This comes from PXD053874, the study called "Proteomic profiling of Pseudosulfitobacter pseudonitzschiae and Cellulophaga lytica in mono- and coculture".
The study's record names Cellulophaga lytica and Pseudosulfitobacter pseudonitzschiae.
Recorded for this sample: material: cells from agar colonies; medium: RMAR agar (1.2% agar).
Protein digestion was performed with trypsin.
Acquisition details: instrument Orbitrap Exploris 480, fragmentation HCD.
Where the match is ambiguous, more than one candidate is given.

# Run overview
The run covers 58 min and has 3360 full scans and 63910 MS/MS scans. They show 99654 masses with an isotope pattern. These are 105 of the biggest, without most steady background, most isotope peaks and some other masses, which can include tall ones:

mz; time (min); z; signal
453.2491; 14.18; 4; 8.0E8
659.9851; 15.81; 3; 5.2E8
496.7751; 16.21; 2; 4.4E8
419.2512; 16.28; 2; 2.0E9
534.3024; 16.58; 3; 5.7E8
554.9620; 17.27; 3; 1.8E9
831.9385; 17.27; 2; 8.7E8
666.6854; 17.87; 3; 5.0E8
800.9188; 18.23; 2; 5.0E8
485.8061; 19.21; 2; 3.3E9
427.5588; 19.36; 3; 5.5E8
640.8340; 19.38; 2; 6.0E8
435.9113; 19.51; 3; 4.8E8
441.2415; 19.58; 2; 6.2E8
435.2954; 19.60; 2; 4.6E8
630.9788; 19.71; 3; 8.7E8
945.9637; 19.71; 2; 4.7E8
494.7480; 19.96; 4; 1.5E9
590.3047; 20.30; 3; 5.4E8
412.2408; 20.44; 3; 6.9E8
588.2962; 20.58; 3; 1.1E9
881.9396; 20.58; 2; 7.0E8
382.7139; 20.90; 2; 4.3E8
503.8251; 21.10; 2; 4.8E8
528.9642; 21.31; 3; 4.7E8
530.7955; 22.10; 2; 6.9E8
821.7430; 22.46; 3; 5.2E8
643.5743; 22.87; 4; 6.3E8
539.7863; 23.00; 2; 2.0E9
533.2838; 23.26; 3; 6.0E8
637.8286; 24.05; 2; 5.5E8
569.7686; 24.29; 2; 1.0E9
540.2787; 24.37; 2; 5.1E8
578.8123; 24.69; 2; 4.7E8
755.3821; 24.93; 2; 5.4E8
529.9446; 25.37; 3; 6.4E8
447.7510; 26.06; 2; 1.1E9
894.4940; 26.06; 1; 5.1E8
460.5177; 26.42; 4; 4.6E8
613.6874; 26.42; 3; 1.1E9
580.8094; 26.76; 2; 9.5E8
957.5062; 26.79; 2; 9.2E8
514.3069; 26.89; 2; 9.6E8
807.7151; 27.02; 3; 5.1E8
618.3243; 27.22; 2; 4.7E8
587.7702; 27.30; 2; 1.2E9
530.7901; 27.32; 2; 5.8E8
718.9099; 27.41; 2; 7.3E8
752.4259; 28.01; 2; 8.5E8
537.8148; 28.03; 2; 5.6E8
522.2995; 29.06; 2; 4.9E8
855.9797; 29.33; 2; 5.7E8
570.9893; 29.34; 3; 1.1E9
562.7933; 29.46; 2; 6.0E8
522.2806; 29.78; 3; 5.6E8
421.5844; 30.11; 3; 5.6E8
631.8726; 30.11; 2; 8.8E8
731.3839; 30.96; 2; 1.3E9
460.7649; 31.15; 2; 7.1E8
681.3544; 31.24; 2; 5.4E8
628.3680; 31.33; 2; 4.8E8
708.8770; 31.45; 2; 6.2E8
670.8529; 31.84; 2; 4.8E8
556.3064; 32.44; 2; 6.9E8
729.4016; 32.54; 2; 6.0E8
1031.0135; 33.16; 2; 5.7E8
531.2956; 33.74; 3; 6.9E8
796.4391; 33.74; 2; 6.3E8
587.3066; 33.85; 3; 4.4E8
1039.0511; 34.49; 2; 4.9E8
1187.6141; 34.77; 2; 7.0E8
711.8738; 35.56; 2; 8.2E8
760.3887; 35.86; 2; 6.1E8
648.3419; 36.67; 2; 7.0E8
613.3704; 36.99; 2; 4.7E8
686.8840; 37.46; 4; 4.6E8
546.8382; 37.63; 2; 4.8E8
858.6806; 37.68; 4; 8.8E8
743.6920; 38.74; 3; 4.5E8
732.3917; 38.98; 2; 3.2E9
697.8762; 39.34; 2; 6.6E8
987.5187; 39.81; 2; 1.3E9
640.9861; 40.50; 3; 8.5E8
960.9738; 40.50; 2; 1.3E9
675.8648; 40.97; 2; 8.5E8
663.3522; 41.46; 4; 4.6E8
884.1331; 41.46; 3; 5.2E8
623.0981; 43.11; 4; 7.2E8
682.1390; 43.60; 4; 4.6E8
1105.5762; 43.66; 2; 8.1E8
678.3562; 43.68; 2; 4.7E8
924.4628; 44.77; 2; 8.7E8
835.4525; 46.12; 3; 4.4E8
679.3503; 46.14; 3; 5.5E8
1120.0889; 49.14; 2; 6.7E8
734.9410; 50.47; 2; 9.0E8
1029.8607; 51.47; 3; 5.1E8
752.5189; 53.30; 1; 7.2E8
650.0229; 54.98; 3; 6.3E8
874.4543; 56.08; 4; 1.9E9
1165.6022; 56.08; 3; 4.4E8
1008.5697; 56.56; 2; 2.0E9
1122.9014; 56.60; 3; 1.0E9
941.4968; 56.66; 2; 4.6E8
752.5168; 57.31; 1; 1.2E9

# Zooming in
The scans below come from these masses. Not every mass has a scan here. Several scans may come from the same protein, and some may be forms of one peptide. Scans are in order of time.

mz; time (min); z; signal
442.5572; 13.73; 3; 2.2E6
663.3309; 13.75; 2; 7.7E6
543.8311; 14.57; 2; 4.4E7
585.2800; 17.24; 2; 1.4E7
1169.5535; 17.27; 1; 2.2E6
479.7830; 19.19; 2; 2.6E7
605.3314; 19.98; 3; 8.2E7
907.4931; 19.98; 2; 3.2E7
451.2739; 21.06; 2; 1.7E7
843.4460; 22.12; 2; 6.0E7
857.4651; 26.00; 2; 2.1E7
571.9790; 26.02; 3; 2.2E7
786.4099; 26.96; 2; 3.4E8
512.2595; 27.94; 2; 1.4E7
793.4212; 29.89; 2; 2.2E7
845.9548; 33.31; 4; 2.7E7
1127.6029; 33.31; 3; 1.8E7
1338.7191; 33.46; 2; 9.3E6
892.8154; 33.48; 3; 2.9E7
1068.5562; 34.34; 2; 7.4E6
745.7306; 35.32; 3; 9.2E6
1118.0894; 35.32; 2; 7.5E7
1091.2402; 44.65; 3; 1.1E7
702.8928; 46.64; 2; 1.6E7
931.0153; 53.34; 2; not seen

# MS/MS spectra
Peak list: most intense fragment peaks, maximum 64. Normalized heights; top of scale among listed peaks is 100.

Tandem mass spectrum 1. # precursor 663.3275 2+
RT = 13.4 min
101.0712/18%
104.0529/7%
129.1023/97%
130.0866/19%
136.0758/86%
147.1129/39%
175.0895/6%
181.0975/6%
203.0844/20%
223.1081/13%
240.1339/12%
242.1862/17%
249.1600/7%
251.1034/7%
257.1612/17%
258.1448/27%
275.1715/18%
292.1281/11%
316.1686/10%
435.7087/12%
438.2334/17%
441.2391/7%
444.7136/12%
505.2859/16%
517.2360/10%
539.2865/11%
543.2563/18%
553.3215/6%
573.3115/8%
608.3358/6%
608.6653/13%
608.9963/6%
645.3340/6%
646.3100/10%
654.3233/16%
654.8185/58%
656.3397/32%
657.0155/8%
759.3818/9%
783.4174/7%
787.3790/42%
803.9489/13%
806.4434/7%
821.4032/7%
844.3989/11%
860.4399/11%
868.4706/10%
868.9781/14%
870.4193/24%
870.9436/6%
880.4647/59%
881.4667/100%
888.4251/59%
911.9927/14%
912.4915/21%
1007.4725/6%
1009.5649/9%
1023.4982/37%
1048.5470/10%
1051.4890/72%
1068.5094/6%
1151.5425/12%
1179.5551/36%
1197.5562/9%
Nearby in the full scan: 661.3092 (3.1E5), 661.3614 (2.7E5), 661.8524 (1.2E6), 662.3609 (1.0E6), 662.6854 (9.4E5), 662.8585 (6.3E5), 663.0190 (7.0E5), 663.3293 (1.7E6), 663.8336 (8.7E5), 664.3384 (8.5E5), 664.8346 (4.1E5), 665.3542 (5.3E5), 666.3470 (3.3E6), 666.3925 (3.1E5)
Ion assignments: y1 = 147.1129, y2 = 275.1715, y3 = 438.2334, y4 = 539.2865, y6 = 783.4174, b4 = 543.2563, b5 = 656.3397, b6 = 787.3790, b7 = 888.4251, b7(2+) = 444.7136, b8 = 1051.4890, b9 = 1179.5551, y1-H2O = 129.1023, y1-NH3 = 130.0866, y2-H2O = 257.1612, y2-NH3 = 258.1448, y8-NH3 = 1023.4982, y9-H2O = 1151.5425, b7-H2O = 870.4193, b7-H2O(2+) = 435.7087, b8-H2O(2+) = 517.2360, a6 = 759.3818, precursor-H2O(2+) = 654.3233, precursor-NH3(2+) = 654.8185, internal YQ = 292.1281, immonium Q = 101.0712, immonium M = 104.0529, immonium Y = 136.0758
Interpretation: REQEIMTYQK (90%)

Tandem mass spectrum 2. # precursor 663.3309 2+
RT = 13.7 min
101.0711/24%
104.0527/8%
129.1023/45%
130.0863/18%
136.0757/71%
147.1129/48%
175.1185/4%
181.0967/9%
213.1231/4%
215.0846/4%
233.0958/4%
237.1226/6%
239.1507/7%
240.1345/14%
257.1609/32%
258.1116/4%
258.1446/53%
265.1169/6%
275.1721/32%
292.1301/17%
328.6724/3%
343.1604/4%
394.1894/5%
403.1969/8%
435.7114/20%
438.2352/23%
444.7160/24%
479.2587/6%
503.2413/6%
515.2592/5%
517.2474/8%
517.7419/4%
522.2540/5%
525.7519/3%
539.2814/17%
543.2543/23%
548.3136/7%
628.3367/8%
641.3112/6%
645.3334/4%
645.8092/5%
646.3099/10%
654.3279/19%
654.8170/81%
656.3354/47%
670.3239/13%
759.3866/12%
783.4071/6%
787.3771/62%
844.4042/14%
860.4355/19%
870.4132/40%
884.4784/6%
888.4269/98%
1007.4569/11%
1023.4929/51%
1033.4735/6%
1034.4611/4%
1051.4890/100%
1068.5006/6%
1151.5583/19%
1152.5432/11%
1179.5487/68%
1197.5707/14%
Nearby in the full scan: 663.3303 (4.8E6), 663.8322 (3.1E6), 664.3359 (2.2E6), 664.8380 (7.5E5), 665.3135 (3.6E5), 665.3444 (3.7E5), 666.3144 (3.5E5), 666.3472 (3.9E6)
The same precursor as scan 1 and at about the same time. Shared peaks include that scan's b7(2+), b8, b9, y1, y2, y3, y4 and y6.
Ion assignments: y1 = 147.1129, y2 = 275.1721, y3 = 438.2352, y4 = 539.2814, y5 = 670.3239, y6 = 783.4071, b4 = 543.2543, b5 = 656.3354, b5(2+) = 328.6724, b6 = 787.3771, b6(2+) = 394.1894, b7 = 888.4269, b7(2+) = 444.7160, b8 = 1051.4890, b9 = 1179.5487, y1-H2O = 129.1023, y1-NH3 = 130.0863, y2-H2O = 257.1609, y2-NH3 = 258.1446, y4-NH3 = 522.2540, b7-H2O = 870.4132, b7-H2O(2+) = 435.7114, b8-H2O = 1033.4735, b8-NH3 = 1034.4611, b8-H2O(2+) = 517.2474, a4 = 515.2592, a6 = 759.3866, a7 = 860.4355, a8 = 1023.4929, a9 = 1151.5583, precursor-H2O(2+) = 654.3279, precursor-NH3(2+) = 654.8170, internal MT-H2O = 215.0846, internal MT = 233.0958, internal TY-CO = 237.1226, internal TY = 265.1169, internal YQ = 292.1301, immonium Q = 101.0711, immonium M = 104.0527, immonium Y = 136.0757
Interpretation: REQEIMTYQK (99%)

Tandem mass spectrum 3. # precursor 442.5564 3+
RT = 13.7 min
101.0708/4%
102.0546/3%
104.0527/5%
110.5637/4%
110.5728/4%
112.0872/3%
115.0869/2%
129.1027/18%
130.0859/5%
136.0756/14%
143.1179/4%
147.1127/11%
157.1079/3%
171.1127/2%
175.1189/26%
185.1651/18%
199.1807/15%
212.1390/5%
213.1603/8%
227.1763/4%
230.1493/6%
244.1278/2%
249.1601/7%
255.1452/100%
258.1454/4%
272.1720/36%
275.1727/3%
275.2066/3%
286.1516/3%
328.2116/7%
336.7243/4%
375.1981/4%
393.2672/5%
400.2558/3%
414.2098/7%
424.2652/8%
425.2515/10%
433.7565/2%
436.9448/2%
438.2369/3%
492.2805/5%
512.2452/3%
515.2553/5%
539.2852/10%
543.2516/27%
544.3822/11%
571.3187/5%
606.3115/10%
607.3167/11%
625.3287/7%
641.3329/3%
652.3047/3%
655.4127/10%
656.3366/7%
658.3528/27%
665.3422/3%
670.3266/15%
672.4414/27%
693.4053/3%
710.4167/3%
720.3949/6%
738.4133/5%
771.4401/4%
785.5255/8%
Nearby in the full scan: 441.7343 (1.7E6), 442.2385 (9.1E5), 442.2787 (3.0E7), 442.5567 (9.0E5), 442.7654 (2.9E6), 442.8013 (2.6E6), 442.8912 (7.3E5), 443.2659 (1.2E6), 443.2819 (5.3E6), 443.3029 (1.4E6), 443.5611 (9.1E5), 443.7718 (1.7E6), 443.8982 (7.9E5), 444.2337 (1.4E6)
Same neutral mass as scan 2, in a different charge state and at about the same time. Recurring here: that scan's b4, b5, y1, y2, y3, y4 and y5.
Ion assignments: y1 = 147.1127, y2 = 275.1727, y3 = 438.2369, y4 = 539.2852, y5 = 670.3266, b2 = 286.1516, b3 = 414.2098, b4 = 543.2516, b5 = 656.3366, y1-H2O = 129.1027, y1-NH3 = 130.0859, y2-NH3 = 258.1454, y5-H2O = 652.3047, y8-NH3(2+) = 512.2452, a4 = 515.2553, immonium Q = 101.0708, immonium E = 102.0546, immonium M = 104.0527, immonium R-NH3 = 112.0872, immonium Y = 136.0756
Interpretation: REQEIMTYQK (99%)

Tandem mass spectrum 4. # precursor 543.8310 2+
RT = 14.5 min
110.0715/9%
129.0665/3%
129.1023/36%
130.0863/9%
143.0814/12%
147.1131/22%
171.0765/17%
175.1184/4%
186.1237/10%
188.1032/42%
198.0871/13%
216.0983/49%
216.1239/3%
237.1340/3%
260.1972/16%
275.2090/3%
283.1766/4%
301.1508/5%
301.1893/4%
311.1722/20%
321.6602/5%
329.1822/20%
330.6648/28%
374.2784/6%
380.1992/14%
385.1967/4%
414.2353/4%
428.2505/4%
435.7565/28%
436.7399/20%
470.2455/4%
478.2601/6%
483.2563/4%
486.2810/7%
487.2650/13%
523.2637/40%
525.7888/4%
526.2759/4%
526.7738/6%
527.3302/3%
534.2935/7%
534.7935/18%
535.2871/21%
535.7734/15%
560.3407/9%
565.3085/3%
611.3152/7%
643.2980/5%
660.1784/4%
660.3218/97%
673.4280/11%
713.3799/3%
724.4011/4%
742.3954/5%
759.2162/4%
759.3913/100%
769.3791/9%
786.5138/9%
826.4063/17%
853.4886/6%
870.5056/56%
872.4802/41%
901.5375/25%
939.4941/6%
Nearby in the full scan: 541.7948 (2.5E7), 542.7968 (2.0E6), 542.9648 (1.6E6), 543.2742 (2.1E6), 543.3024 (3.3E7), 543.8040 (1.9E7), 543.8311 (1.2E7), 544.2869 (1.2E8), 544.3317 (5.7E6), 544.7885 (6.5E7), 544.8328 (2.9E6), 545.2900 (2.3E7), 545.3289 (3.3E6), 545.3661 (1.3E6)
Ion assignments: y1 = 147.1131, y2 = 275.2090, y3 = 374.2784, y5 = 560.3407, y6 = 673.4280, y7 = 786.5138, y8 = 901.5375, b2 = 186.1237, b3 = 301.1508, b4 = 414.2353, b7 = 713.3799, y1-H2O = 129.1023, y1-NH3 = 130.0863
Interpretation: GKDLLADVKK (90%)
Likely interfering peptide: NTIVHSFNR, charge 2, m/z 544.29; its peaks: y1 = 175.1184, b2 = 216.0983, b3 = 329.1822, b4 = 428.2505, y4 = 523.2637, b5 = 565.3085, y5 = 660.3218, y6 = 759.3913, y7 = 872.4802

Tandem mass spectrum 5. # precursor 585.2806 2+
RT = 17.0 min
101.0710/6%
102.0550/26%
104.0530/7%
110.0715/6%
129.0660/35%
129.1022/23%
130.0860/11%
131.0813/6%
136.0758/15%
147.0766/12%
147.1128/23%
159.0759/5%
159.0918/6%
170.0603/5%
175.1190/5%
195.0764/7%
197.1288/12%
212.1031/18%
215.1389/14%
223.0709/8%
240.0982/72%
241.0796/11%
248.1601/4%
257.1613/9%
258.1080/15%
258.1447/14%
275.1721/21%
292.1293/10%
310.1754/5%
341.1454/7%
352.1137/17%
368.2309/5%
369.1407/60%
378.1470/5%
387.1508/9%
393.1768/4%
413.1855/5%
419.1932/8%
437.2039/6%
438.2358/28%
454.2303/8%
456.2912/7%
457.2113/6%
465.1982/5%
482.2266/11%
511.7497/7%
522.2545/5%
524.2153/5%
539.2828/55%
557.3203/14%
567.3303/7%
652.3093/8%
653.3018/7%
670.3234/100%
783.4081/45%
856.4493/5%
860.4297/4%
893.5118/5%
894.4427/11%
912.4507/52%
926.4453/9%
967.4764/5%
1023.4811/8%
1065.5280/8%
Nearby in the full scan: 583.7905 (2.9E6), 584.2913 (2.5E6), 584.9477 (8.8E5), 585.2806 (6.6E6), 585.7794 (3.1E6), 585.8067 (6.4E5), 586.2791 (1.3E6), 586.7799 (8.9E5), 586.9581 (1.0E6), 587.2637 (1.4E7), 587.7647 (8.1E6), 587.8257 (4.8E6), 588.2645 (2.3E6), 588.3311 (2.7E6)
Against scan 1, the neutral mass is about 156.09 Da lighter. Shared peaks include scan 1's y1, y2, y3, y4 and y6.
Ion assignments: y1 = 147.1128, y2 = 275.1721, y3 = 438.2358, y4 = 539.2828, y5 = 670.3234, y6 = 783.4081, y7 = 912.4507, b2 = 258.1080, b3 = 387.1508, y1-H2O = 129.1022, y1-NH3 = 130.0860, y2-H2O = 257.1613, y2-NH3 = 258.1447, y4-NH3 = 522.2545, y5-H2O = 652.3093, y5-NH3 = 653.3018, y7-H2O = 894.4427, y8-NH3 = 1023.4811, y8-H2O(2+) = 511.7497, b2-H2O = 240.0982, b2-NH3 = 241.0796, b3-H2O = 369.1407, b4-H2O = 482.2266, a1 = 102.0550, internal YQ = 292.1293, internal TYQ = 393.1768, internal MTYQ = 524.2153, immonium Q = 101.0710, immonium M = 104.0530, immonium Y = 136.0758
Interpretation: EQEIMTYQK (99%)

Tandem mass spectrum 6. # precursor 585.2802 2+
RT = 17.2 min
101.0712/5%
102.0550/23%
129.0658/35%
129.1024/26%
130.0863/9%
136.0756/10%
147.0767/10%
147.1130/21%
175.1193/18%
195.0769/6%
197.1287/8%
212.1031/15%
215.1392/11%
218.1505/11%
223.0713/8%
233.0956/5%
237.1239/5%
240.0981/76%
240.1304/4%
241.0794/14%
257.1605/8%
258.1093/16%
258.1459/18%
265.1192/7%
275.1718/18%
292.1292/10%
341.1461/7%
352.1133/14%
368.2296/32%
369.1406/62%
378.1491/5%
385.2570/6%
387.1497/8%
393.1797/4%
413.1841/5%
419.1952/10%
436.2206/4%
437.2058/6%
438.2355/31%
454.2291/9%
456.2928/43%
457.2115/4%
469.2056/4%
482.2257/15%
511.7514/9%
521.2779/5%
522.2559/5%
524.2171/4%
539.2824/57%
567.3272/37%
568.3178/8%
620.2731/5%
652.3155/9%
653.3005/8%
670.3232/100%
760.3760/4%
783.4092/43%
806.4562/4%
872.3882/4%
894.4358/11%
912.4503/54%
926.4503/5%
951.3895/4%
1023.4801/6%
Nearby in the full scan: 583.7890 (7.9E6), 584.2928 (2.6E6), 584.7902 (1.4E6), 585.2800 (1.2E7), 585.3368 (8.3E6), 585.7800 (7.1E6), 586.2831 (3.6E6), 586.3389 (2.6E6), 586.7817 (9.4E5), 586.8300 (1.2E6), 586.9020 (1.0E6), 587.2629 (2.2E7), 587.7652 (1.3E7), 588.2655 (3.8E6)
Same precursor as scan 5 and at about the same time. The peaks in common include scan 5's b3, y1, y2, y3, y4, y5, y6 and y7.
Ion assignments: y1 = 147.1130, y2 = 275.1718, y3 = 438.2355, y4 = 539.2824, y5 = 670.3232, y6 = 783.4092, y7 = 912.4503, b2 = 258.1093, b3 = 387.1497, y1-H2O = 129.1024, y1-NH3 = 130.0863, y2-H2O = 257.1605, y2-NH3 = 258.1459, y4-H2O = 521.2779, y4-NH3 = 522.2559, y5-H2O = 652.3155, y5-NH3 = 653.3005, y7-H2O = 894.4358, y8-NH3 = 1023.4801, y8-H2O(2+) = 511.7514, b2-H2O = 240.0981, b2-NH3 = 241.0794, b3-H2O = 369.1406, b4-H2O = 482.2257, a1 = 102.0550, internal MT = 233.0956, internal TY-CO = 237.1239, internal TY = 265.1192, internal YQ = 292.1292, internal TYQ = 393.1797, internal MTYQ = 524.2171, immonium Q = 101.0712, immonium Y = 136.0756
Interpretation: EQEIMTYQK (99%)

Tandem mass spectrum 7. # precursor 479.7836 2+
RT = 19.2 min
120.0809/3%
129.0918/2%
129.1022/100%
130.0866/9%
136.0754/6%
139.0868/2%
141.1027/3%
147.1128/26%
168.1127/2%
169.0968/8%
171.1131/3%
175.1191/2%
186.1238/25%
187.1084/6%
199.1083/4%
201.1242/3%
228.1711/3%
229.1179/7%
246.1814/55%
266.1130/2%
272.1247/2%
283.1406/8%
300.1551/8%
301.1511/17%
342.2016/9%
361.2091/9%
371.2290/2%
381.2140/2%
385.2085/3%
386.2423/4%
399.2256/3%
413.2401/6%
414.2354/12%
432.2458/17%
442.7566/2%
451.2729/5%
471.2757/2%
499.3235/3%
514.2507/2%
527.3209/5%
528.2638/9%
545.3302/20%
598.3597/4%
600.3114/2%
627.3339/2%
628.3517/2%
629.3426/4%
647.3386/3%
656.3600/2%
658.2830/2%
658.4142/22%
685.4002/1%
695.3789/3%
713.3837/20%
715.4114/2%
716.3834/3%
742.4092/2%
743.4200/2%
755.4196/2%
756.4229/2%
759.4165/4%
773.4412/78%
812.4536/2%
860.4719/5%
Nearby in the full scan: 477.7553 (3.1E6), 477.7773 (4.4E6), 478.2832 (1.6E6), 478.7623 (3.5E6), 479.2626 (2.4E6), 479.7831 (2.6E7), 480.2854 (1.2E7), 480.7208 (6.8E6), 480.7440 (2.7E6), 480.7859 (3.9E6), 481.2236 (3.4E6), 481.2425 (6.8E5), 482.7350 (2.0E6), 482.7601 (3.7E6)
Against scan 4, this peptide measures about 128.09 Da lighter. Recurring here: that scan's b2, b3, b4, b7 and y1. Shifted by that mass: that scan's y3 to 246.1814 (y2 here), y5 to 432.2458 (y4 here), y6 to 545.3302 (y5 here), y7 to 658.4142 (y6 here), y8 to 773.4412 (y7 here).
Ion assignments: y1 = 147.1128, y2 = 246.1814, y3 = 361.2091, y4 = 432.2458, y5 = 545.3302, y6 = 658.4142, y7 = 773.4412, y8(2+) = 451.2729, b2 = 186.1238, b3 = 301.1511, b4 = 414.2354, b5 = 527.3209, b6 = 598.3597, b7 = 713.3837, b8 = 812.4536, y1-H2O = 129.1022, y1-NH3 = 130.0866, y2-H2O = 228.1711, y8-NH3(2+) = 442.7566, b2-H2O = 168.1127, b2-NH3 = 169.0968, b3-H2O = 283.1406, b4-NH3(2+) = 199.1083, b7-H2O = 695.3789, a4 = 386.2423, a5 = 499.3235, internal DL-CO = 201.1242, internal DL = 229.1179, internal LAD = 300.1551, internal DLL = 342.2016, internal LADV = 399.2256, internal DLLA = 413.2401
Interpretation: GKDLLADVK (99%)

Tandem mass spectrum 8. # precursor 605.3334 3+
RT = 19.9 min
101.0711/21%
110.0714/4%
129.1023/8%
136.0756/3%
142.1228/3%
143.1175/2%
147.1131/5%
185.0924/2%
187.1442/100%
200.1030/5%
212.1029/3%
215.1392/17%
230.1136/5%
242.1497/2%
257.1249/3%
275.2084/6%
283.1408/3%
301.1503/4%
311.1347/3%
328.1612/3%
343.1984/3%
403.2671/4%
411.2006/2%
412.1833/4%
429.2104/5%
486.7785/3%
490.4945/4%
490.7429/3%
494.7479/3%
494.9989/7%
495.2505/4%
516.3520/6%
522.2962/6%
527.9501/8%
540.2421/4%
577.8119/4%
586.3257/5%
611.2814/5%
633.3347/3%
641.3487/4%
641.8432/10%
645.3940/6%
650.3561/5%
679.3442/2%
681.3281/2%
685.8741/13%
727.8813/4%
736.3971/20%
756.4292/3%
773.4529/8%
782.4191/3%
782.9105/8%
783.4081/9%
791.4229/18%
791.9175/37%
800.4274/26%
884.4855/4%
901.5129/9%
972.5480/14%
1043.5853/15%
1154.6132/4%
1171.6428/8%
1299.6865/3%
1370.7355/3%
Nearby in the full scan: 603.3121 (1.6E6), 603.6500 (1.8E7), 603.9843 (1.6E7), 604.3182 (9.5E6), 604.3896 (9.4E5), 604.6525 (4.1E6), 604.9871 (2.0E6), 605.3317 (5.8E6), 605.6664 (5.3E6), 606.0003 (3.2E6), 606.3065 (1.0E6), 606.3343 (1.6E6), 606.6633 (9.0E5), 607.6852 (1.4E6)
Ion assignments: y1 = 147.1131, y2 = 275.2084, y3 = 403.2671, y4 = 516.3520, y5 = 645.3940, y6 = 773.4529, y7 = 901.5129, y8 = 972.5480, y8(2+) = 486.7785, y9 = 1043.5853, y9(2+) = 522.2962, y10 = 1171.6428, y10(2+) = 586.3257, y11(2+) = 650.3561, y12 = 1370.7355, y12(2+) = 685.8741, y13(2+) = 736.3971, y14(2+) = 800.4274, b2 = 215.1392, b3 = 343.1984, y1-H2O = 129.1023, y6-NH3 = 756.4292, y7-NH3 = 884.4855, y10-NH3 = 1154.6132, y10-NH3(2+) = 577.8119, y11-H2O(2+) = 641.3487, y11-NH3(2+) = 641.8432, y13-NH3(2+) = 727.8813, y14-H2O(2+) = 791.4229, y14-NH3(2+) = 791.9175, a2 = 187.1442, internal AQ = 200.1030, internal QT-H2O = 212.1029, internal QT = 230.1136, internal IQ = 242.1497, internal QQ = 257.1249, internal QTA-H2O = 283.1408, internal QTA = 301.1503, internal AQQ = 328.1612, internal QTAQ = 429.2104, immonium Q = 101.0711
Interpretation: TIQTAQQAAQQELQKK (99%)

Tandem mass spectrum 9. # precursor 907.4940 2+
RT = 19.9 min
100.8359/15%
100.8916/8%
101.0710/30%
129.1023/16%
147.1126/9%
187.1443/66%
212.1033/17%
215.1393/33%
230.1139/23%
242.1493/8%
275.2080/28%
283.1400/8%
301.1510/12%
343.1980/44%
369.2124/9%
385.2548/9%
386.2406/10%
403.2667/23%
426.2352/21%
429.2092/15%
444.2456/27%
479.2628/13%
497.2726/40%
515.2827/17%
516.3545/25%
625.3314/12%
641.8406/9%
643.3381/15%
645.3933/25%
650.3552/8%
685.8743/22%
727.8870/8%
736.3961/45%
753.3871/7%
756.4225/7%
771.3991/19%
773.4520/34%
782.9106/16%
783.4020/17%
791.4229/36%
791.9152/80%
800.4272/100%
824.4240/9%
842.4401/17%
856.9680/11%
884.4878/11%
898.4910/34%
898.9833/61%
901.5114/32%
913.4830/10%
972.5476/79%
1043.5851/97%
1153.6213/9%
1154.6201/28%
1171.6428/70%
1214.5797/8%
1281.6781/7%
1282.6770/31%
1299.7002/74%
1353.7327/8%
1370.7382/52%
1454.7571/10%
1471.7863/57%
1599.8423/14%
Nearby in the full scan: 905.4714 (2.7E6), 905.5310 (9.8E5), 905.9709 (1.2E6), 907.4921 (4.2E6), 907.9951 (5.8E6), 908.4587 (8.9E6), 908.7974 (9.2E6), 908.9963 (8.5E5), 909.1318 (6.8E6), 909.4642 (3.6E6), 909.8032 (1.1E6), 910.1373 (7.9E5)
Same neutral mass as scan 8, at another charge and at about the same time. The peaks in common include scan 8's y8, y9, y10, y11(2+), y12, y12(2+), y13(2+) and y14(2+).
Ion assignments: y1 = 147.1126, y2 = 275.2080, y3 = 403.2667, y4 = 516.3545, y5 = 645.3933, y6 = 773.4520, y7 = 901.5114, y8 = 972.5476, y9 = 1043.5851, y10 = 1171.6428, y11 = 1299.7002, y11(2+) = 650.3552, y12 = 1370.7382, y12(2+) = 685.8743, y13 = 1471.7863, y13(2+) = 736.3961, y14 = 1599.8423, y14(2+) = 800.4272, y15(2+) = 856.9680, b2 = 215.1393, b3 = 343.1980, b4 = 444.2456, b5 = 515.2827, b6 = 643.3381, b7 = 771.3991, b8 = 842.4401, b9 = 913.4830, y1-H2O = 129.1023, y3-H2O = 385.2548, y3-NH3 = 386.2406, y6-NH3 = 756.4225, y7-NH3 = 884.4878, y10-NH3 = 1154.6201, y11-NH3 = 1282.6770, y11-NH3(2+) = 641.8406, y13-NH3 = 1454.7571, y13-NH3(2+) = 727.8870, y14-H2O(2+) = 791.4229, y14-NH3(2+) = 791.9152, b4-H2O = 426.2352, b5-H2O = 497.2726, b6-H2O = 625.3314, b7-H2O = 753.3871, b8-H2O = 824.4240, a2 = 187.1443, precursor-H2O(2+) = 898.4910, precursor-NH3(2+) = 898.9833, internal QT-H2O = 212.1033, internal QT = 230.1139, internal IQ = 242.1493, internal QTA-H2O = 283.1400, internal QTA = 301.1510, internal QTAQ = 429.2092, immonium Q = 101.0710
Interpretation: TIQTAQQAAQQELQKK (99%)

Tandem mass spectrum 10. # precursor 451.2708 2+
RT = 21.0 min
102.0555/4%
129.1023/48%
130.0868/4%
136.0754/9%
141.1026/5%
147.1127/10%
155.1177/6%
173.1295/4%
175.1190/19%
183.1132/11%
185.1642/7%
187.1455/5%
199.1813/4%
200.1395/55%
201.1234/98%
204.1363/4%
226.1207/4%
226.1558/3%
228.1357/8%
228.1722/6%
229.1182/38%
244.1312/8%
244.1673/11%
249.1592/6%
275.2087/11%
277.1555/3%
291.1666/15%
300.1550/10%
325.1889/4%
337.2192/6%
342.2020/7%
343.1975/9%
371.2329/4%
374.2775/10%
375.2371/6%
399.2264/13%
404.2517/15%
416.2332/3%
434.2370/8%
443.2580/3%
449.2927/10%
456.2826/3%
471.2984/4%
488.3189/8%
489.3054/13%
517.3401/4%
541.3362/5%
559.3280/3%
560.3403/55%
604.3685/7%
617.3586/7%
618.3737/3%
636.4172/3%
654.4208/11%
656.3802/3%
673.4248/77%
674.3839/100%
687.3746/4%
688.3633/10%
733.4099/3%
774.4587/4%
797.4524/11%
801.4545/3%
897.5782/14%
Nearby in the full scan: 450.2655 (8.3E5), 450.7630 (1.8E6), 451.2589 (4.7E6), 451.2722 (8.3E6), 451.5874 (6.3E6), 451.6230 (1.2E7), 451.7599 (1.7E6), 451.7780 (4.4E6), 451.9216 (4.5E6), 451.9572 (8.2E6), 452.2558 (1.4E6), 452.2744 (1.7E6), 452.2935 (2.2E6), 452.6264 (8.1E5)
Relative to scan 4, the neutral mass is about 185.12 Da lighter. Shared peaks include that scan's y1, y2, y3, y5 and y6. Moved by the same mass: scan 4's b4 to 229.1182 (b2 here).
Ion assignments: y1 = 147.1127, y2 = 275.2087, y3 = 374.2775, y4 = 489.3054, y5 = 560.3403, y6 = 673.4248, y6(2+) = 337.2192, b2 = 229.1182, b3 = 342.2020, y1-H2O = 129.1023, y1-NH3 = 130.0868, y4-H2O = 471.2984, a2 = 201.1234, internal LAD = 300.1550, internal DVK = 343.1975, internal LADV = 399.2264
Interpretation: DLLADVKK (95%)

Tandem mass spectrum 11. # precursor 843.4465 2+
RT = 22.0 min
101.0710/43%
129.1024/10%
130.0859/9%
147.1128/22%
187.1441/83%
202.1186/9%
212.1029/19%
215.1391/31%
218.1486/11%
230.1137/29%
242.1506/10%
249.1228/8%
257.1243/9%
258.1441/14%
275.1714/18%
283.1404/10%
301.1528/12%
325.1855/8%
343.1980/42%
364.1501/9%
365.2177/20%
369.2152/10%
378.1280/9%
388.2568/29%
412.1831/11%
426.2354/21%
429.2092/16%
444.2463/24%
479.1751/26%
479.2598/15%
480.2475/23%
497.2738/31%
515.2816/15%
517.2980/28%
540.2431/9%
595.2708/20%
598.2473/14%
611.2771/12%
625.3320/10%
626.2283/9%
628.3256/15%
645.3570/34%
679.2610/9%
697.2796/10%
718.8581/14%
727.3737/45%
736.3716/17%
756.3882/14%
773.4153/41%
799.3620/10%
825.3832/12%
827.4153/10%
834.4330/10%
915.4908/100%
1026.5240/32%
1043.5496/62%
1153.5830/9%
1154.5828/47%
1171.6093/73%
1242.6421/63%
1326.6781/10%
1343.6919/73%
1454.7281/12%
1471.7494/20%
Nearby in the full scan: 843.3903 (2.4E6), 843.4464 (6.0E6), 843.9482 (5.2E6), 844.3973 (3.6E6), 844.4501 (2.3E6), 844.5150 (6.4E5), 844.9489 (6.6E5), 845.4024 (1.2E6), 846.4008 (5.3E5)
Compared with scan 9, this peptide measures about 128.10 Da lighter. Recurring here: scan 9's b2, b3, b4, b5 and y1. Shifted by that mass: that scan's y3 to 275.1714 (y2 here), y4 to 388.2568 (y3 here), y5 to 517.2980 (y4 here), y6 to 645.3570 (y5 here), y7 to 773.4153 (y6 here).
Ion assignments: y1 = 147.1128, y2 = 275.1714, y3 = 388.2568, y4 = 517.2980, y5 = 645.3570, y6 = 773.4153, y8 = 915.4908, y9 = 1043.5496, y10 = 1171.6093, y11 = 1242.6421, y12 = 1343.6919, y13 = 1471.7494, y13(2+) = 736.3716, b2 = 215.1391, b3 = 343.1980, b4 = 444.2463, b5 = 515.2816, y1-H2O = 129.1024, y1-NH3 = 130.0859, y2-NH3 = 258.1441, y5-NH3 = 628.3256, y6-NH3 = 756.3882, y9-NH3 = 1026.5240, y10-NH3 = 1154.5828, y13-NH3 = 1454.7281, y13-H2O(2+) = 727.3737, b3-H2O = 325.1855, b4-H2O = 426.2354, b5-H2O = 497.2738, b6-H2O = 625.3320, a2 = 187.1441, precursor-H2O(2+) = 834.4330, internal QT-CO = 202.1186, internal QT-H2O = 212.1029, internal QT = 230.1137, internal IQ = 242.1506, internal QQ = 257.1243, internal QTA-H2O = 283.1404, internal QTA = 301.1528, internal QTAQ = 429.2092, immonium Q = 101.0710
Interpretation: TIQTAQQAAQQELQK (99%)

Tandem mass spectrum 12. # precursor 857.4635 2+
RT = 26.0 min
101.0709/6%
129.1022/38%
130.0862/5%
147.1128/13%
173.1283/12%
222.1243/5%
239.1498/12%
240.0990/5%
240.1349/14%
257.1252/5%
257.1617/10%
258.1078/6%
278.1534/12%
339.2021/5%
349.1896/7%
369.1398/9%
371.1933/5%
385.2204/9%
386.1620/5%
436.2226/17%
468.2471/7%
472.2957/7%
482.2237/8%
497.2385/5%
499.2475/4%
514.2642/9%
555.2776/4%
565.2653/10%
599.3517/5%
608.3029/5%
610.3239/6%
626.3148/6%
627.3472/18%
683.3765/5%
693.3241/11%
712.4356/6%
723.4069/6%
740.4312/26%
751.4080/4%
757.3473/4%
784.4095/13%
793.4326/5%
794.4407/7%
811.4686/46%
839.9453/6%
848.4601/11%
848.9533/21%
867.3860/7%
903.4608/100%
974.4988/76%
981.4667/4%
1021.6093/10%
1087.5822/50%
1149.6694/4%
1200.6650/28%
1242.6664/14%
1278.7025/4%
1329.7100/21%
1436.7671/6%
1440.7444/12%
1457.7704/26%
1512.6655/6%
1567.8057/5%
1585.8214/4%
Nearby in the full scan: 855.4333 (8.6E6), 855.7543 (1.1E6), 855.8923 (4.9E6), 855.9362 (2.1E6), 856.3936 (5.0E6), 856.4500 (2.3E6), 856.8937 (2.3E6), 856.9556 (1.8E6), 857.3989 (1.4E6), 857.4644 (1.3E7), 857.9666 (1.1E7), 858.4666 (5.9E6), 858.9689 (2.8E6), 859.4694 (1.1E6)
Ion assignments: y1 = 147.1128, y2 = 278.1534, y3 = 349.1896, y4 = 436.2226, y5 = 565.2653, y6 = 693.3241, y8 = 903.4608, y9 = 974.4988, y10 = 1087.5822, y11 = 1200.6650, y12 = 1329.7100, y13 = 1457.7704, y14 = 1585.8214, b2 = 257.1617, b3 = 385.2204, b4 = 514.2642, b5 = 627.3472, b6 = 740.4312, b7 = 811.4686, b9 = 1021.6093, b10 = 1149.6694, b11 = 1278.7025, b12(2+) = 683.3765, b13 = 1436.7671, b14 = 1567.8057, b14(2+) = 784.4095, y1-H2O = 129.1022, y1-NH3 = 130.0862, y13-NH3 = 1440.7444, b2-H2O = 239.1498, b2-NH3 = 240.1349, b4-NH3 = 497.2385, b5-NH3 = 610.3239, b6-NH3 = 723.4069, b7-NH3 = 794.4407, a5 = 599.3517, a6 = 712.4356, precursor-H2O(2+) = 848.4601, precursor-NH3(2+) = 848.9533, internal QE-H2O = 240.0990, internal QQ = 257.1252, internal QE = 258.1078, internal PIQ = 339.2021, internal QEL = 371.1933, internal PIQE = 468.2471, internal QQEL = 499.2475, internal PIQES = 555.2776, internal PIQESA = 626.3148, immonium Q = 101.0709
Interpretation: KQQELLAPIQESAMK (99%)

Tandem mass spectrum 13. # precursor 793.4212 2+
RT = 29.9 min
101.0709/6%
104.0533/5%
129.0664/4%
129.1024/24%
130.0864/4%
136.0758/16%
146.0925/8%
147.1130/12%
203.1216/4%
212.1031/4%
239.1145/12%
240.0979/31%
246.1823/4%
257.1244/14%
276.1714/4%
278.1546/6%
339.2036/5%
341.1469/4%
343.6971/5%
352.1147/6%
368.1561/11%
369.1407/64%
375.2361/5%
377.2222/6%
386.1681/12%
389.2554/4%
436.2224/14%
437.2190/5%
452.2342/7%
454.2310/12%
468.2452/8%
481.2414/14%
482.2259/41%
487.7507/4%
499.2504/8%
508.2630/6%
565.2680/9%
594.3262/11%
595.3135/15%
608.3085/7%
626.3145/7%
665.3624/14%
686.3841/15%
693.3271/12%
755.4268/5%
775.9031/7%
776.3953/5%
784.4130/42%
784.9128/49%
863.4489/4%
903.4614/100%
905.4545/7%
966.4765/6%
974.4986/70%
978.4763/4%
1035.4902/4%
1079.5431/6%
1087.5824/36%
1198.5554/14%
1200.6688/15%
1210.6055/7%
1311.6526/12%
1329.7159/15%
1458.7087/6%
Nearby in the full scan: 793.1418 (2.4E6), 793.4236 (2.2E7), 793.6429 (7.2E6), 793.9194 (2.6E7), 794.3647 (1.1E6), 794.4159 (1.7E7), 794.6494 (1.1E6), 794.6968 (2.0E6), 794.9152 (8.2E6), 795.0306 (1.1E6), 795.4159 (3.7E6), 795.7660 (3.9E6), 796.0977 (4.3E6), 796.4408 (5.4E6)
Relative to scan 12, this peptide measures about 128.08 Da lighter. Shared peaks include that scan's y4, y5, y6, y8, y9, y10, y11 and y12. Moved by the same mass: that scan's b5 to 499.2504 (b4 here).
Ion assignments: y1 = 147.1130, y2 = 278.1546, y4 = 436.2224, y5 = 565.2680, y6 = 693.3271, y8 = 903.4614, y8(2+) = 452.2342, y9 = 974.4986, y9(2+) = 487.7507, y10 = 1087.5824, y11 = 1200.6688, y12 = 1329.7159, y12(2+) = 665.3624, b2 = 257.1244, b3 = 386.1681, b4 = 499.2504, y1-H2O = 129.1024, y1-NH3 = 130.0864, b2-H2O = 239.1145, b2-NH3 = 240.0979, b3-H2O = 368.1561, b3-NH3 = 369.1407, b4-H2O = 481.2414, b4-NH3 = 482.2259, b5-H2O = 594.3262, b5-NH3 = 595.3135, a1 = 101.0709, precursor-H2O(2+) = 784.4130, precursor-NH3(2+) = 784.9128, internal PIQ = 339.2036, internal PIQE = 468.2452, internal PIQESA = 626.3145, immonium M = 104.0533
Interpretation: QQELLAPIQESAMK (99%)

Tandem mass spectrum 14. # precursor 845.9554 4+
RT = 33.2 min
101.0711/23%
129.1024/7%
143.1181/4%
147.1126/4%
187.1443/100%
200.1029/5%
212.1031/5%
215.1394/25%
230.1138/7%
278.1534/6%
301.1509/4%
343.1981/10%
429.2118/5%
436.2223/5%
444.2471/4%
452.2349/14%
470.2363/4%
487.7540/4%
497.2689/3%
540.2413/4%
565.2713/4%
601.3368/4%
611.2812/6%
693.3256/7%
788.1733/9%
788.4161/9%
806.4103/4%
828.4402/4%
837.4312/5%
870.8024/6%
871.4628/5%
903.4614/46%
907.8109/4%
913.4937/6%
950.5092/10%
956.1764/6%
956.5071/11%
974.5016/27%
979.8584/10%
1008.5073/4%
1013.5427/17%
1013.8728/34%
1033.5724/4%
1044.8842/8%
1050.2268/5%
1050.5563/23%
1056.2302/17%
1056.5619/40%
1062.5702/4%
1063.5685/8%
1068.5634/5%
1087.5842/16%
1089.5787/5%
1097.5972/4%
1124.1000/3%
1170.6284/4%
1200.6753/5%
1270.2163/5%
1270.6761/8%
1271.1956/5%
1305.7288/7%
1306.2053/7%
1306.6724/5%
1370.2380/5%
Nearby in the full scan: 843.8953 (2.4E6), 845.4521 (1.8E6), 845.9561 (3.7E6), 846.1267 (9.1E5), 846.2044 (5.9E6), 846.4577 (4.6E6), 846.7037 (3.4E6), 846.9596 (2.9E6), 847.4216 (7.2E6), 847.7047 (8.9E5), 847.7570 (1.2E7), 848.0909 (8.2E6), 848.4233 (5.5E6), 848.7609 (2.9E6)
Relative to scan 8, the neutral mass is about 1566.81 Da heavier. The peaks in common include that scan's b2, b3 and y1.
Ion assignments: y1 = 147.1126, y2 = 278.1534, y4 = 436.2223, y5 = 565.2713, y6 = 693.3256, y7 = 806.4103, y8 = 903.4614, y8(2+) = 452.2349, y9 = 974.5016, y9(2+) = 487.7540, y10 = 1087.5842, y11 = 1200.6753, y20(2+) = 1170.6284, y23(3+) = 870.8024, y24(3+) = 913.4937, y25(3+) = 956.1764, y26(3+) = 979.8584, y27(3+) = 1013.5427, y28(3+) = 1056.2302, b2 = 215.1394, b3 = 343.1981, b4 = 444.2471, y1-H2O = 129.1024, y18-NH3(2+) = 1033.5724, y19-H2O(2+) = 1097.5972, b5-H2O = 497.2689, a2 = 187.1443, internal AQ = 200.1029, internal QT-H2O = 212.1031, internal QT = 230.1138, internal QTA = 301.1509, internal QTAQ = 429.2118, immonium Q = 101.0711, y25(3+) iso1 = 956.5071, y27(3+) iso1 = 1013.8728, y28(3+) iso1 = 1056.5619
Interpretation: TIQTAQQAAQQELQKKQQELLAPIQESAMK (99%)

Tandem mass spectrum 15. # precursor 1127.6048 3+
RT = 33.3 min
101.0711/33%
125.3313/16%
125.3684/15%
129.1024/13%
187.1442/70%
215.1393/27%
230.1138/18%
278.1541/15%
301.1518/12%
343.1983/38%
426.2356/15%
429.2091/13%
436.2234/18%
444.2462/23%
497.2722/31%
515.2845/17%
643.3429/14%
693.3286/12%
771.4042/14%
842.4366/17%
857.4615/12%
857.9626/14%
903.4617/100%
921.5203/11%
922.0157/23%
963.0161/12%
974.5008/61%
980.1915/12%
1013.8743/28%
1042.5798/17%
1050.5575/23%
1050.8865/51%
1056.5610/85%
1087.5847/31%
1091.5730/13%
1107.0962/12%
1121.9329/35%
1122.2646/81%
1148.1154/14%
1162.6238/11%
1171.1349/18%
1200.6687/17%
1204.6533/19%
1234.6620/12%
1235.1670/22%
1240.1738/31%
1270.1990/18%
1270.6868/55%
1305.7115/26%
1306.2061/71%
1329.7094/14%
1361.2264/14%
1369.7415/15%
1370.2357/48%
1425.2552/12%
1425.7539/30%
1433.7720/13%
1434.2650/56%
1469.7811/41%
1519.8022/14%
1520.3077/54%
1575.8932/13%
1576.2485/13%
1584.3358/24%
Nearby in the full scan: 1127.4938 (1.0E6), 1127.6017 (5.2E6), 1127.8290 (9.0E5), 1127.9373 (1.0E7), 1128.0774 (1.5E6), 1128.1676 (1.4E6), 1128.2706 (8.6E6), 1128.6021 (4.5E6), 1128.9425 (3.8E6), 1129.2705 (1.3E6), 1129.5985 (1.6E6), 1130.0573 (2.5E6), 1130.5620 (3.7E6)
The same neutral mass as scan 14, at another charge and at about the same time. Recurring here: that scan's b4, y2, y4, y6, y8, y9, y10 and y11.
Ion assignments: y2 = 278.1541, y4 = 436.2234, y6 = 693.3286, y8 = 903.4617, y9 = 974.5008, y10 = 1087.5847, y11 = 1200.6687, y12 = 1329.7094, y15(2+) = 857.4615, y16(2+) = 921.5203, y21(2+) = 1234.6620, y23(2+) = 1305.7115, y24(2+) = 1369.7415, y25(2+) = 1433.7720, y27(2+) = 1519.8022, b2 = 215.1393, b3 = 343.1983, b4 = 444.2462, b5 = 515.2845, b6 = 643.3429, b7 = 771.4042, b8 = 842.4366, y1-H2O = 129.1024, y24-NH3(2+) = 1361.2264, y25-NH3(2+) = 1425.2552, b4-H2O = 426.2356, b5-H2O = 497.2722, a2 = 187.1442, precursor-NH3(3+) = 1121.9329, internal QT = 230.1138, internal QTA = 301.1518, internal QTAQ = 429.2091, immonium Q = 101.0711, y15(2+) iso1 = 857.9626, y16(2+) iso1 = 922.0157, precursor-NH3(3+) iso1 = 1122.2646, y21(2+) iso1 = 1235.1670, y23(2+) iso1 = 1306.2061, y25-NH3(2+) iso1 = 1425.7539
Interpretation: TIQTAQQAAQQELQKKQQELLAPIQESAMK (99%)

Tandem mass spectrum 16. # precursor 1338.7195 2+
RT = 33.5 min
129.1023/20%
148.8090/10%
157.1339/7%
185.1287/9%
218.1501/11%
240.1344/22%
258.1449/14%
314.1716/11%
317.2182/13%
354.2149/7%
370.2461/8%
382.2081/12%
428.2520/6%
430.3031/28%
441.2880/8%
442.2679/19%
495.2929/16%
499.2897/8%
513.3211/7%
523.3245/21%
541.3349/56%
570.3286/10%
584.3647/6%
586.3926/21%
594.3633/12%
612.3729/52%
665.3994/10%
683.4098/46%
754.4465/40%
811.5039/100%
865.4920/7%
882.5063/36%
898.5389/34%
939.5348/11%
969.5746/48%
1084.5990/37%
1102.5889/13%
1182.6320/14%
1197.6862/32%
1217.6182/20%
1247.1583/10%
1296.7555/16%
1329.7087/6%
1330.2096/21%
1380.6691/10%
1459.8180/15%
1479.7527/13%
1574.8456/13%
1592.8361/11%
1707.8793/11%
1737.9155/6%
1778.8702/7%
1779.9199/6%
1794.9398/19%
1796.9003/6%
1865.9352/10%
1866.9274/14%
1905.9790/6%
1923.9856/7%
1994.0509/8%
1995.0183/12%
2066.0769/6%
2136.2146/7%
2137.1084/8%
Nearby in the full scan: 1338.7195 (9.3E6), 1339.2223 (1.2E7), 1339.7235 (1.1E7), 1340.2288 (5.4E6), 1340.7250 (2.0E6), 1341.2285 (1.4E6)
Ion assignments: y2 = 218.1501, y3 = 317.2182, y4 = 430.3031, y6 = 586.3926, y9 = 811.5039, y10 = 898.5389, y11 = 969.5746, y12 = 1084.5990, y13 = 1197.6862, y14 = 1296.7555, y15 = 1459.8180, y16 = 1574.8456, y17 = 1737.9155, y18 = 1794.9398, b2 = 185.1287, b3 = 314.1716, b4 = 442.2679, b5 = 541.3349, b6 = 612.3729, b7 = 683.4098, b8 = 754.4465, b9 = 882.5063, b10 = 939.5348, b11 = 1102.5889, b12 = 1217.6182, b14 = 1479.7527, b15 = 1592.8361, b18 = 1865.9352, y1-H2O = 129.1023, y19-NH3 = 1905.9790, b5-H2O = 523.3245, b6-H2O = 594.3633, b7-H2O = 665.3994, a2 = 157.1339, precursor-H2O(2+) = 1329.7087, precursor-NH3(2+) = 1330.2096, internal EK-H2O = 240.1344, internal EK = 258.1449, internal KVAA = 370.2461, internal PGAGV = 382.2081, internal EKVA = 428.2520, internal PGAGVL = 495.2929, b18 iso1 = 1866.9274
Interpretation: AIEKVAAAQGYDYVIDASPGAGVLVAK (99%)

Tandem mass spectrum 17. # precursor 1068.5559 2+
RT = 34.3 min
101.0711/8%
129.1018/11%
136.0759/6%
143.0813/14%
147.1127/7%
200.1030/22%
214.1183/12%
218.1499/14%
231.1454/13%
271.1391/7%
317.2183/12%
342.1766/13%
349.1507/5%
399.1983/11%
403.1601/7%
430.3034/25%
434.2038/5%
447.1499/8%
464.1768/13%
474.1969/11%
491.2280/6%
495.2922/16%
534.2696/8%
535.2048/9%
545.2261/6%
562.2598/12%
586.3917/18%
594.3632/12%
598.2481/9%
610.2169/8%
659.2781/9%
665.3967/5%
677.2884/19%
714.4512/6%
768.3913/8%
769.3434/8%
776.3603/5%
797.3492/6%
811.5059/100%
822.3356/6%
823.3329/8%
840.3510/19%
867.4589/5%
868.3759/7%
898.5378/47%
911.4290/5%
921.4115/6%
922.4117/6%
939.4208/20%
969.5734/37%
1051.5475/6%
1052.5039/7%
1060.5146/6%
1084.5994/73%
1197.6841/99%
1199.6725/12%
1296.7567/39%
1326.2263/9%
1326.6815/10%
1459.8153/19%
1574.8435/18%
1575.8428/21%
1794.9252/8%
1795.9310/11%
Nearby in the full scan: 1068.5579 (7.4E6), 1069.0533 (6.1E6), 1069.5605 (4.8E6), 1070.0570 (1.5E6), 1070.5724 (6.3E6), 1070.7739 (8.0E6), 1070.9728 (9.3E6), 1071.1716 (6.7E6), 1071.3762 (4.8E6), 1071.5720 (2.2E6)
Against scan 16, this peptide measures about 540.33 Da lighter. Recurring here: scan 16's y10, y11, y12, y13, y14, y15, y16 and y18. Moved by the same mass: that scan's b7 to 143.0813 (b2 here), b8 to 214.1183 (b3 here), b9 to 342.1766 (b4 here), b10 to 399.1983 (b5 here), b11 to 562.2598 (b6 here).
Ion assignments: y1 = 147.1127, y2 = 218.1499, y3 = 317.2183, y4 = 430.3034, y6 = 586.3917, y8 = 714.4512, y9 = 811.5059, y10 = 898.5378, y11 = 969.5734, y12 = 1084.5994, y13 = 1197.6841, y14 = 1296.7567, y15 = 1459.8153, y16 = 1574.8435, y18 = 1794.9252, b2 = 143.0813, b3 = 214.1183, b4 = 342.1766, b5 = 399.1983, b6 = 562.2598, b7 = 677.2884, b8 = 840.3510, b9 = 939.4208, b10 = 1052.5039, y1-H2O = 129.1018, b7-H2O = 659.2781, b8-H2O = 822.3356, b8-NH3 = 823.3329, b9-H2O = 921.4115, a6 = 534.2696, a9 = 911.4290, internal AQ = 200.1030, internal AAQ = 271.1391, internal QGY = 349.1507, internal QGYD = 464.1768, internal PGAGVL = 495.2922, immonium Q = 101.0711, immonium Y = 136.0759, b9-H2O iso1 = 922.4117, y16 iso1 = 1575.8428, y18 iso1 = 1795.9310
Interpretation: AAAQGYDYVIDASPGAGVLVAK (99%)

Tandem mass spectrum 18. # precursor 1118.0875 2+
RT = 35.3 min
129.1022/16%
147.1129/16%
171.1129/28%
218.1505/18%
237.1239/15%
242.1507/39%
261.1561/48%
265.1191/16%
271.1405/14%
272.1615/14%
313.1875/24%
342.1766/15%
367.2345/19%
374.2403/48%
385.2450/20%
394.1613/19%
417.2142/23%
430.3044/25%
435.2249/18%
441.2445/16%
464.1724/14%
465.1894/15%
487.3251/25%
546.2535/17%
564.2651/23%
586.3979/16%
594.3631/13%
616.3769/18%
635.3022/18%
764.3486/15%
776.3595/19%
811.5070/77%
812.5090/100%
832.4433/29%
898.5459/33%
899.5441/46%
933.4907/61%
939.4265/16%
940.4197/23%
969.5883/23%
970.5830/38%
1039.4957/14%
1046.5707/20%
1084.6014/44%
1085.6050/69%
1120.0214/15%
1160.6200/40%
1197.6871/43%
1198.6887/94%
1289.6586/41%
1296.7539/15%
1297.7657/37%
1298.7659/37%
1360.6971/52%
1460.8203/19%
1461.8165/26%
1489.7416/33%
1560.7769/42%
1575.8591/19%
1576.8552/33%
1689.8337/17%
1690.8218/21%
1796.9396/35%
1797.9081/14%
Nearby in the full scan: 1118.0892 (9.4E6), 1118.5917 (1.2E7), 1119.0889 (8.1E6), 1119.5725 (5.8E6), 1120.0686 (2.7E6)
Compared with scan 17, this peptide measures about 99.06 Da heavier. The peaks in common include scan 17's y2, y4, y6, y9, y10, y12, y13 and y14. Shifted by that mass: scan 17's b2 to 242.1507 (b3 here), b3 to 313.1875 (b4 here), b4 to 441.2445 (b5 here), b7 to 776.3595 (b8 here), b8 to 939.4265 (b9 here).
Ion assignments: y1 = 147.1129, y2 = 218.1505, y4 = 430.3044, y6 = 586.3979, y9 = 811.5070, y10 = 898.5459, y12 = 1084.6014, y13 = 1197.6871, y14 = 1296.7539, b2 = 171.1129, b3 = 242.1507, b4 = 313.1875, b5 = 441.2445, b8 = 776.3595, b9 = 939.4265, y1-H2O = 129.1022, internal AAQ = 271.1405, internal AAAQ = 342.1766
Interpretation: VAAAQGYDYVIDASPGAGVLVAK (99%)

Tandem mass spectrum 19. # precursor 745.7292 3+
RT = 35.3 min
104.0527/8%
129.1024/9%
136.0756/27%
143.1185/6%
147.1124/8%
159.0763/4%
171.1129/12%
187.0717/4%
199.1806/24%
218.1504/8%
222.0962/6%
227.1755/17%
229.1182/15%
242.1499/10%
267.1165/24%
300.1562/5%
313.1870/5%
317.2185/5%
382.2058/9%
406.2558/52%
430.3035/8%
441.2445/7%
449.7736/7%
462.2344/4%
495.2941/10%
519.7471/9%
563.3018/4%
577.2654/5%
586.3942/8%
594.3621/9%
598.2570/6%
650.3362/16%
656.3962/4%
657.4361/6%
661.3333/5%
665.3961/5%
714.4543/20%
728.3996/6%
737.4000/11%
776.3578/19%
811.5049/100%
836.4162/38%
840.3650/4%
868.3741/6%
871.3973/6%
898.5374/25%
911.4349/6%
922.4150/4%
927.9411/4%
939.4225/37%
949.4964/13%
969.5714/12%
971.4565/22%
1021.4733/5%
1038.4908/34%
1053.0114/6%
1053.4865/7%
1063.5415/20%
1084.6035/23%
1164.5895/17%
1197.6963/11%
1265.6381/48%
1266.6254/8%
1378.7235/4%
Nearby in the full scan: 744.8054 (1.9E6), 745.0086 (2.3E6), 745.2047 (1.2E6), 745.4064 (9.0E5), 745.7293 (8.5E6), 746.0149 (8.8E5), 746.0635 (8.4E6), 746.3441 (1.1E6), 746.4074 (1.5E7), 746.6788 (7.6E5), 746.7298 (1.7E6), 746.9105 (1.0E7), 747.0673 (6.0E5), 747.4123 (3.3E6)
The same neutral mass as scan 18, in a different charge state and at about the same time. Shared peaks include that scan's y1, y2, y4, y6, y9, y10, y12 and y13.
Ion assignments: y1 = 147.1124, y2 = 218.1504, y3 = 317.2185, y4 = 430.3035, y6 = 586.3942, y7 = 657.4361, y8 = 714.4543, y9 = 811.5049, y9(2+) = 406.2558, y10 = 898.5374, y10(2+) = 449.7736, y11 = 969.5714, y12 = 1084.6035, y13 = 1197.6963, b2 = 171.1129, b3 = 242.1499, b4 = 313.1870, b5 = 441.2445, b7 = 661.3333, b8 = 776.3578, b9 = 939.4225, b10 = 1038.4908, y1-H2O = 129.1024, b10-NH3 = 1021.4733, a2 = 143.1185, internal AS = 159.0763, internal DA = 187.0717, internal ID = 229.1182, internal IDA = 300.1562, internal PGAGVL = 495.2941, immonium Y = 136.0756
Interpretation: VAAAQGYDYVIDASPGAGVLVAK (99%)
Likely interfering peptide: ILTTNLWSSELSK, charge 2, m/z 746.41; its peaks: b2 = 227.1755, y5 = 563.3018, y6 = 650.3362, b6 = 656.3962, y7 = 836.4162, y8 = 949.4964, y9 = 1063.5415, y10 = 1164.5895, y11 = 1265.6381, y12 = 1378.7235

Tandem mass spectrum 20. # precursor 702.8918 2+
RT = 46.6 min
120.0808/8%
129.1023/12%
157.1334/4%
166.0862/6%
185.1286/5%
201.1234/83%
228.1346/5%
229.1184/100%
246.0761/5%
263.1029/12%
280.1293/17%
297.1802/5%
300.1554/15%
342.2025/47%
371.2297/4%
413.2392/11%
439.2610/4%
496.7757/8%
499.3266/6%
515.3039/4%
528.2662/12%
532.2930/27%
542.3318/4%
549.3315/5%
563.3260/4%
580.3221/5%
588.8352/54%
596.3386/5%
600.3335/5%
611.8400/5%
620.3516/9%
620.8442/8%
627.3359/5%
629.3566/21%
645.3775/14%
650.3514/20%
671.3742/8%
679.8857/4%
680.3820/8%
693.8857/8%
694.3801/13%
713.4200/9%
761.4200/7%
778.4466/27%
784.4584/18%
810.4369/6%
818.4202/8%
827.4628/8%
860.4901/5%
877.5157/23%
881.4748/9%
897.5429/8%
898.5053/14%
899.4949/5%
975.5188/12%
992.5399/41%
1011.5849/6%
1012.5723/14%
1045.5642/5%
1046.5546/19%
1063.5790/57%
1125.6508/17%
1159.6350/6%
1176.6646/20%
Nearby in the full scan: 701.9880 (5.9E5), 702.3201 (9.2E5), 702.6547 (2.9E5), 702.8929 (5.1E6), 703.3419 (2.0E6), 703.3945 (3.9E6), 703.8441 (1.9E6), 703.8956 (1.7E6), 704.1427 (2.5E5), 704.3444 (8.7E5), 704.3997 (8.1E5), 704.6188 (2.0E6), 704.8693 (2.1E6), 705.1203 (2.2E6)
Against scan 10, this peptide measures about 503.24 Da heavier. Recurring here: scan 10's b2 and b3. Shifted by that mass: scan 10's y1 to 650.3514 (y5 here), y2 to 778.4466 (y6 here), y3 to 877.5157 (y7 here), y4 to 992.5399 (y8 here), y5 to 1063.5790 (y9 here).
Ion assignments: y1 = 166.0862, y2 = 280.1293, y5 = 650.3514, y6 = 778.4466, y7 = 877.5157, y7(2+) = 439.2610, y8 = 992.5399, y8(2+) = 496.7757, y9 = 1063.5790, y9(2+) = 532.2930, y10 = 1176.6646, y10(2+) = 588.8352, y11(2+) = 645.3775, b2 = 229.1184, b3 = 342.2025, b4 = 413.2392, b5 = 528.2662, b6 = 627.3359, b9 = 1012.5723, b10 = 1125.6508, b10(2+) = 563.3260, b11(2+) = 620.3516, y2-NH3 = 263.1029, y6-NH3 = 761.4200, y7-NH3 = 860.4901, y8-NH3 = 975.5188, y9-H2O = 1045.5642, y9-NH3 = 1046.5546, y10-NH3 = 1159.6350, y10-NH3(2+) = 580.3221, b11-NH3(2+) = 611.8400, a2 = 201.1234, precursor-H2O(2+) = 693.8857, precursor-NH3(2+) = 694.3801, internal LA-CO = 157.1334, internal LA = 185.1286, internal LN = 228.1346, internal LAD = 300.1554, internal KEL = 371.2297, internal KKEL = 499.3266, immonium F = 120.0808
Interpretation: DLLADVKKELNF (99%)

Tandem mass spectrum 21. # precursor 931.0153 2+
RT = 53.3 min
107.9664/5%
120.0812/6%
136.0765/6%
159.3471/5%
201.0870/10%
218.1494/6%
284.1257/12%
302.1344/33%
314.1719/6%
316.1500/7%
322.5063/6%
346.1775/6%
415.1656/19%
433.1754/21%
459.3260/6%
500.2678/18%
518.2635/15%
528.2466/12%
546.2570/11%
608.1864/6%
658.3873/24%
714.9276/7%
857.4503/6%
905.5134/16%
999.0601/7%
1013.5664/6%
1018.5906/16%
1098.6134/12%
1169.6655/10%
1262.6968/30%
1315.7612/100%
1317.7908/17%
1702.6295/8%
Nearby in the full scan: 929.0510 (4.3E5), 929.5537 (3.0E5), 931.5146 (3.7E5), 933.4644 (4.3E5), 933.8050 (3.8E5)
Ion assignments: no ion series assigned
Interpretation: unidentified

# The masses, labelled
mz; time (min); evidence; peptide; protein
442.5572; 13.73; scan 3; REQEIMTYQK; Outer membrane chaperone Skp (OmpH) (F0RD69)
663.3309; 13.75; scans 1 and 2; REQEIMTYQK; Outer membrane chaperone Skp (OmpH) (F0RD69)
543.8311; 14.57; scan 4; GKDLLADVKK; Outer membrane chaperone Skp (OmpH) (F0RD69)
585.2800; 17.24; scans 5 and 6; EQEIMTYQK; Outer membrane chaperone Skp (OmpH) (F0RD69)
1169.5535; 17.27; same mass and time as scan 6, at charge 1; EQEIMTYQK; Outer membrane chaperone Skp (OmpH) (F0RD69)
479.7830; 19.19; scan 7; GKDLLADVK; Outer membrane chaperone Skp (OmpH) (F0RD69)
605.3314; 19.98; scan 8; TIQTAQQAAQQELQKK; Outer membrane chaperone Skp (OmpH) (F0RD69)
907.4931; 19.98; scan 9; TIQTAQQAAQQELQKK; Outer membrane chaperone Skp (OmpH) (F0RD69)
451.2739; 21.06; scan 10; DLLADVKK; Outer membrane chaperone Skp (OmpH) (F0RD69)
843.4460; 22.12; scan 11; TIQTAQQAAQQELQK; Outer membrane chaperone Skp (OmpH) (F0RD69)
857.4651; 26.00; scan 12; KQQELLAPIQESAMK; Outer membrane chaperone Skp (OmpH) (F0RD69)
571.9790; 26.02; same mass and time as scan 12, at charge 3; KQQELLAPIQESAMK; Outer membrane chaperone Skp (OmpH) (F0RD69)
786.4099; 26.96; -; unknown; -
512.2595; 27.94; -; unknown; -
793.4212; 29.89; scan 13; QQELLAPIQESAMK; Outer membrane chaperone Skp (OmpH) (F0RD69)
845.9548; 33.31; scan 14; TIQTAQQAAQQELQKKQQELLAPIQESAMK; Outer membrane chaperone Skp (OmpH) (F0RD69)
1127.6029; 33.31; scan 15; TIQTAQQAAQQELQKKQQELLAPIQESAMK; Outer membrane chaperone Skp (OmpH) (F0RD69)
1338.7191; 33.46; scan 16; AIEKVAAAQGYDYVIDASPGAGVLVAK; Outer membrane chaperone Skp (OmpH) (F0RD69)
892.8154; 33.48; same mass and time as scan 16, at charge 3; AIEKVAAAQGYDYVIDASPGAGVLVAK; Outer membrane chaperone Skp (OmpH) (F0RD69)
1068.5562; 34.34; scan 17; AAAQGYDYVIDASPGAGVLVAK; Outer membrane chaperone Skp (OmpH) (F0RD69)
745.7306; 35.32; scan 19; VAAAQGYDYVIDASPGAGVLVAK; Outer membrane chaperone Skp (OmpH) (F0RD69)
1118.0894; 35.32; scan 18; VAAAQGYDYVIDASPGAGVLVAK; Outer membrane chaperone Skp (OmpH) (F0RD69)
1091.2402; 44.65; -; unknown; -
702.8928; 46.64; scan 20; DLLADVKKELNF; Outer membrane chaperone Skp (OmpH) (F0RD69)
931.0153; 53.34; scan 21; unknown; -

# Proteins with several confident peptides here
- Scans 1, 2, 3, 4, 5, 6, 7, 8, 9, 10, 11, 12, 13, 14, 15, 16, 17, 18, 19 and 20: 14 peptides of Outer membrane chaperone Skp (OmpH) (Celly_1948, F0RD69). These scans cover residues 89-169 of its 169 residues.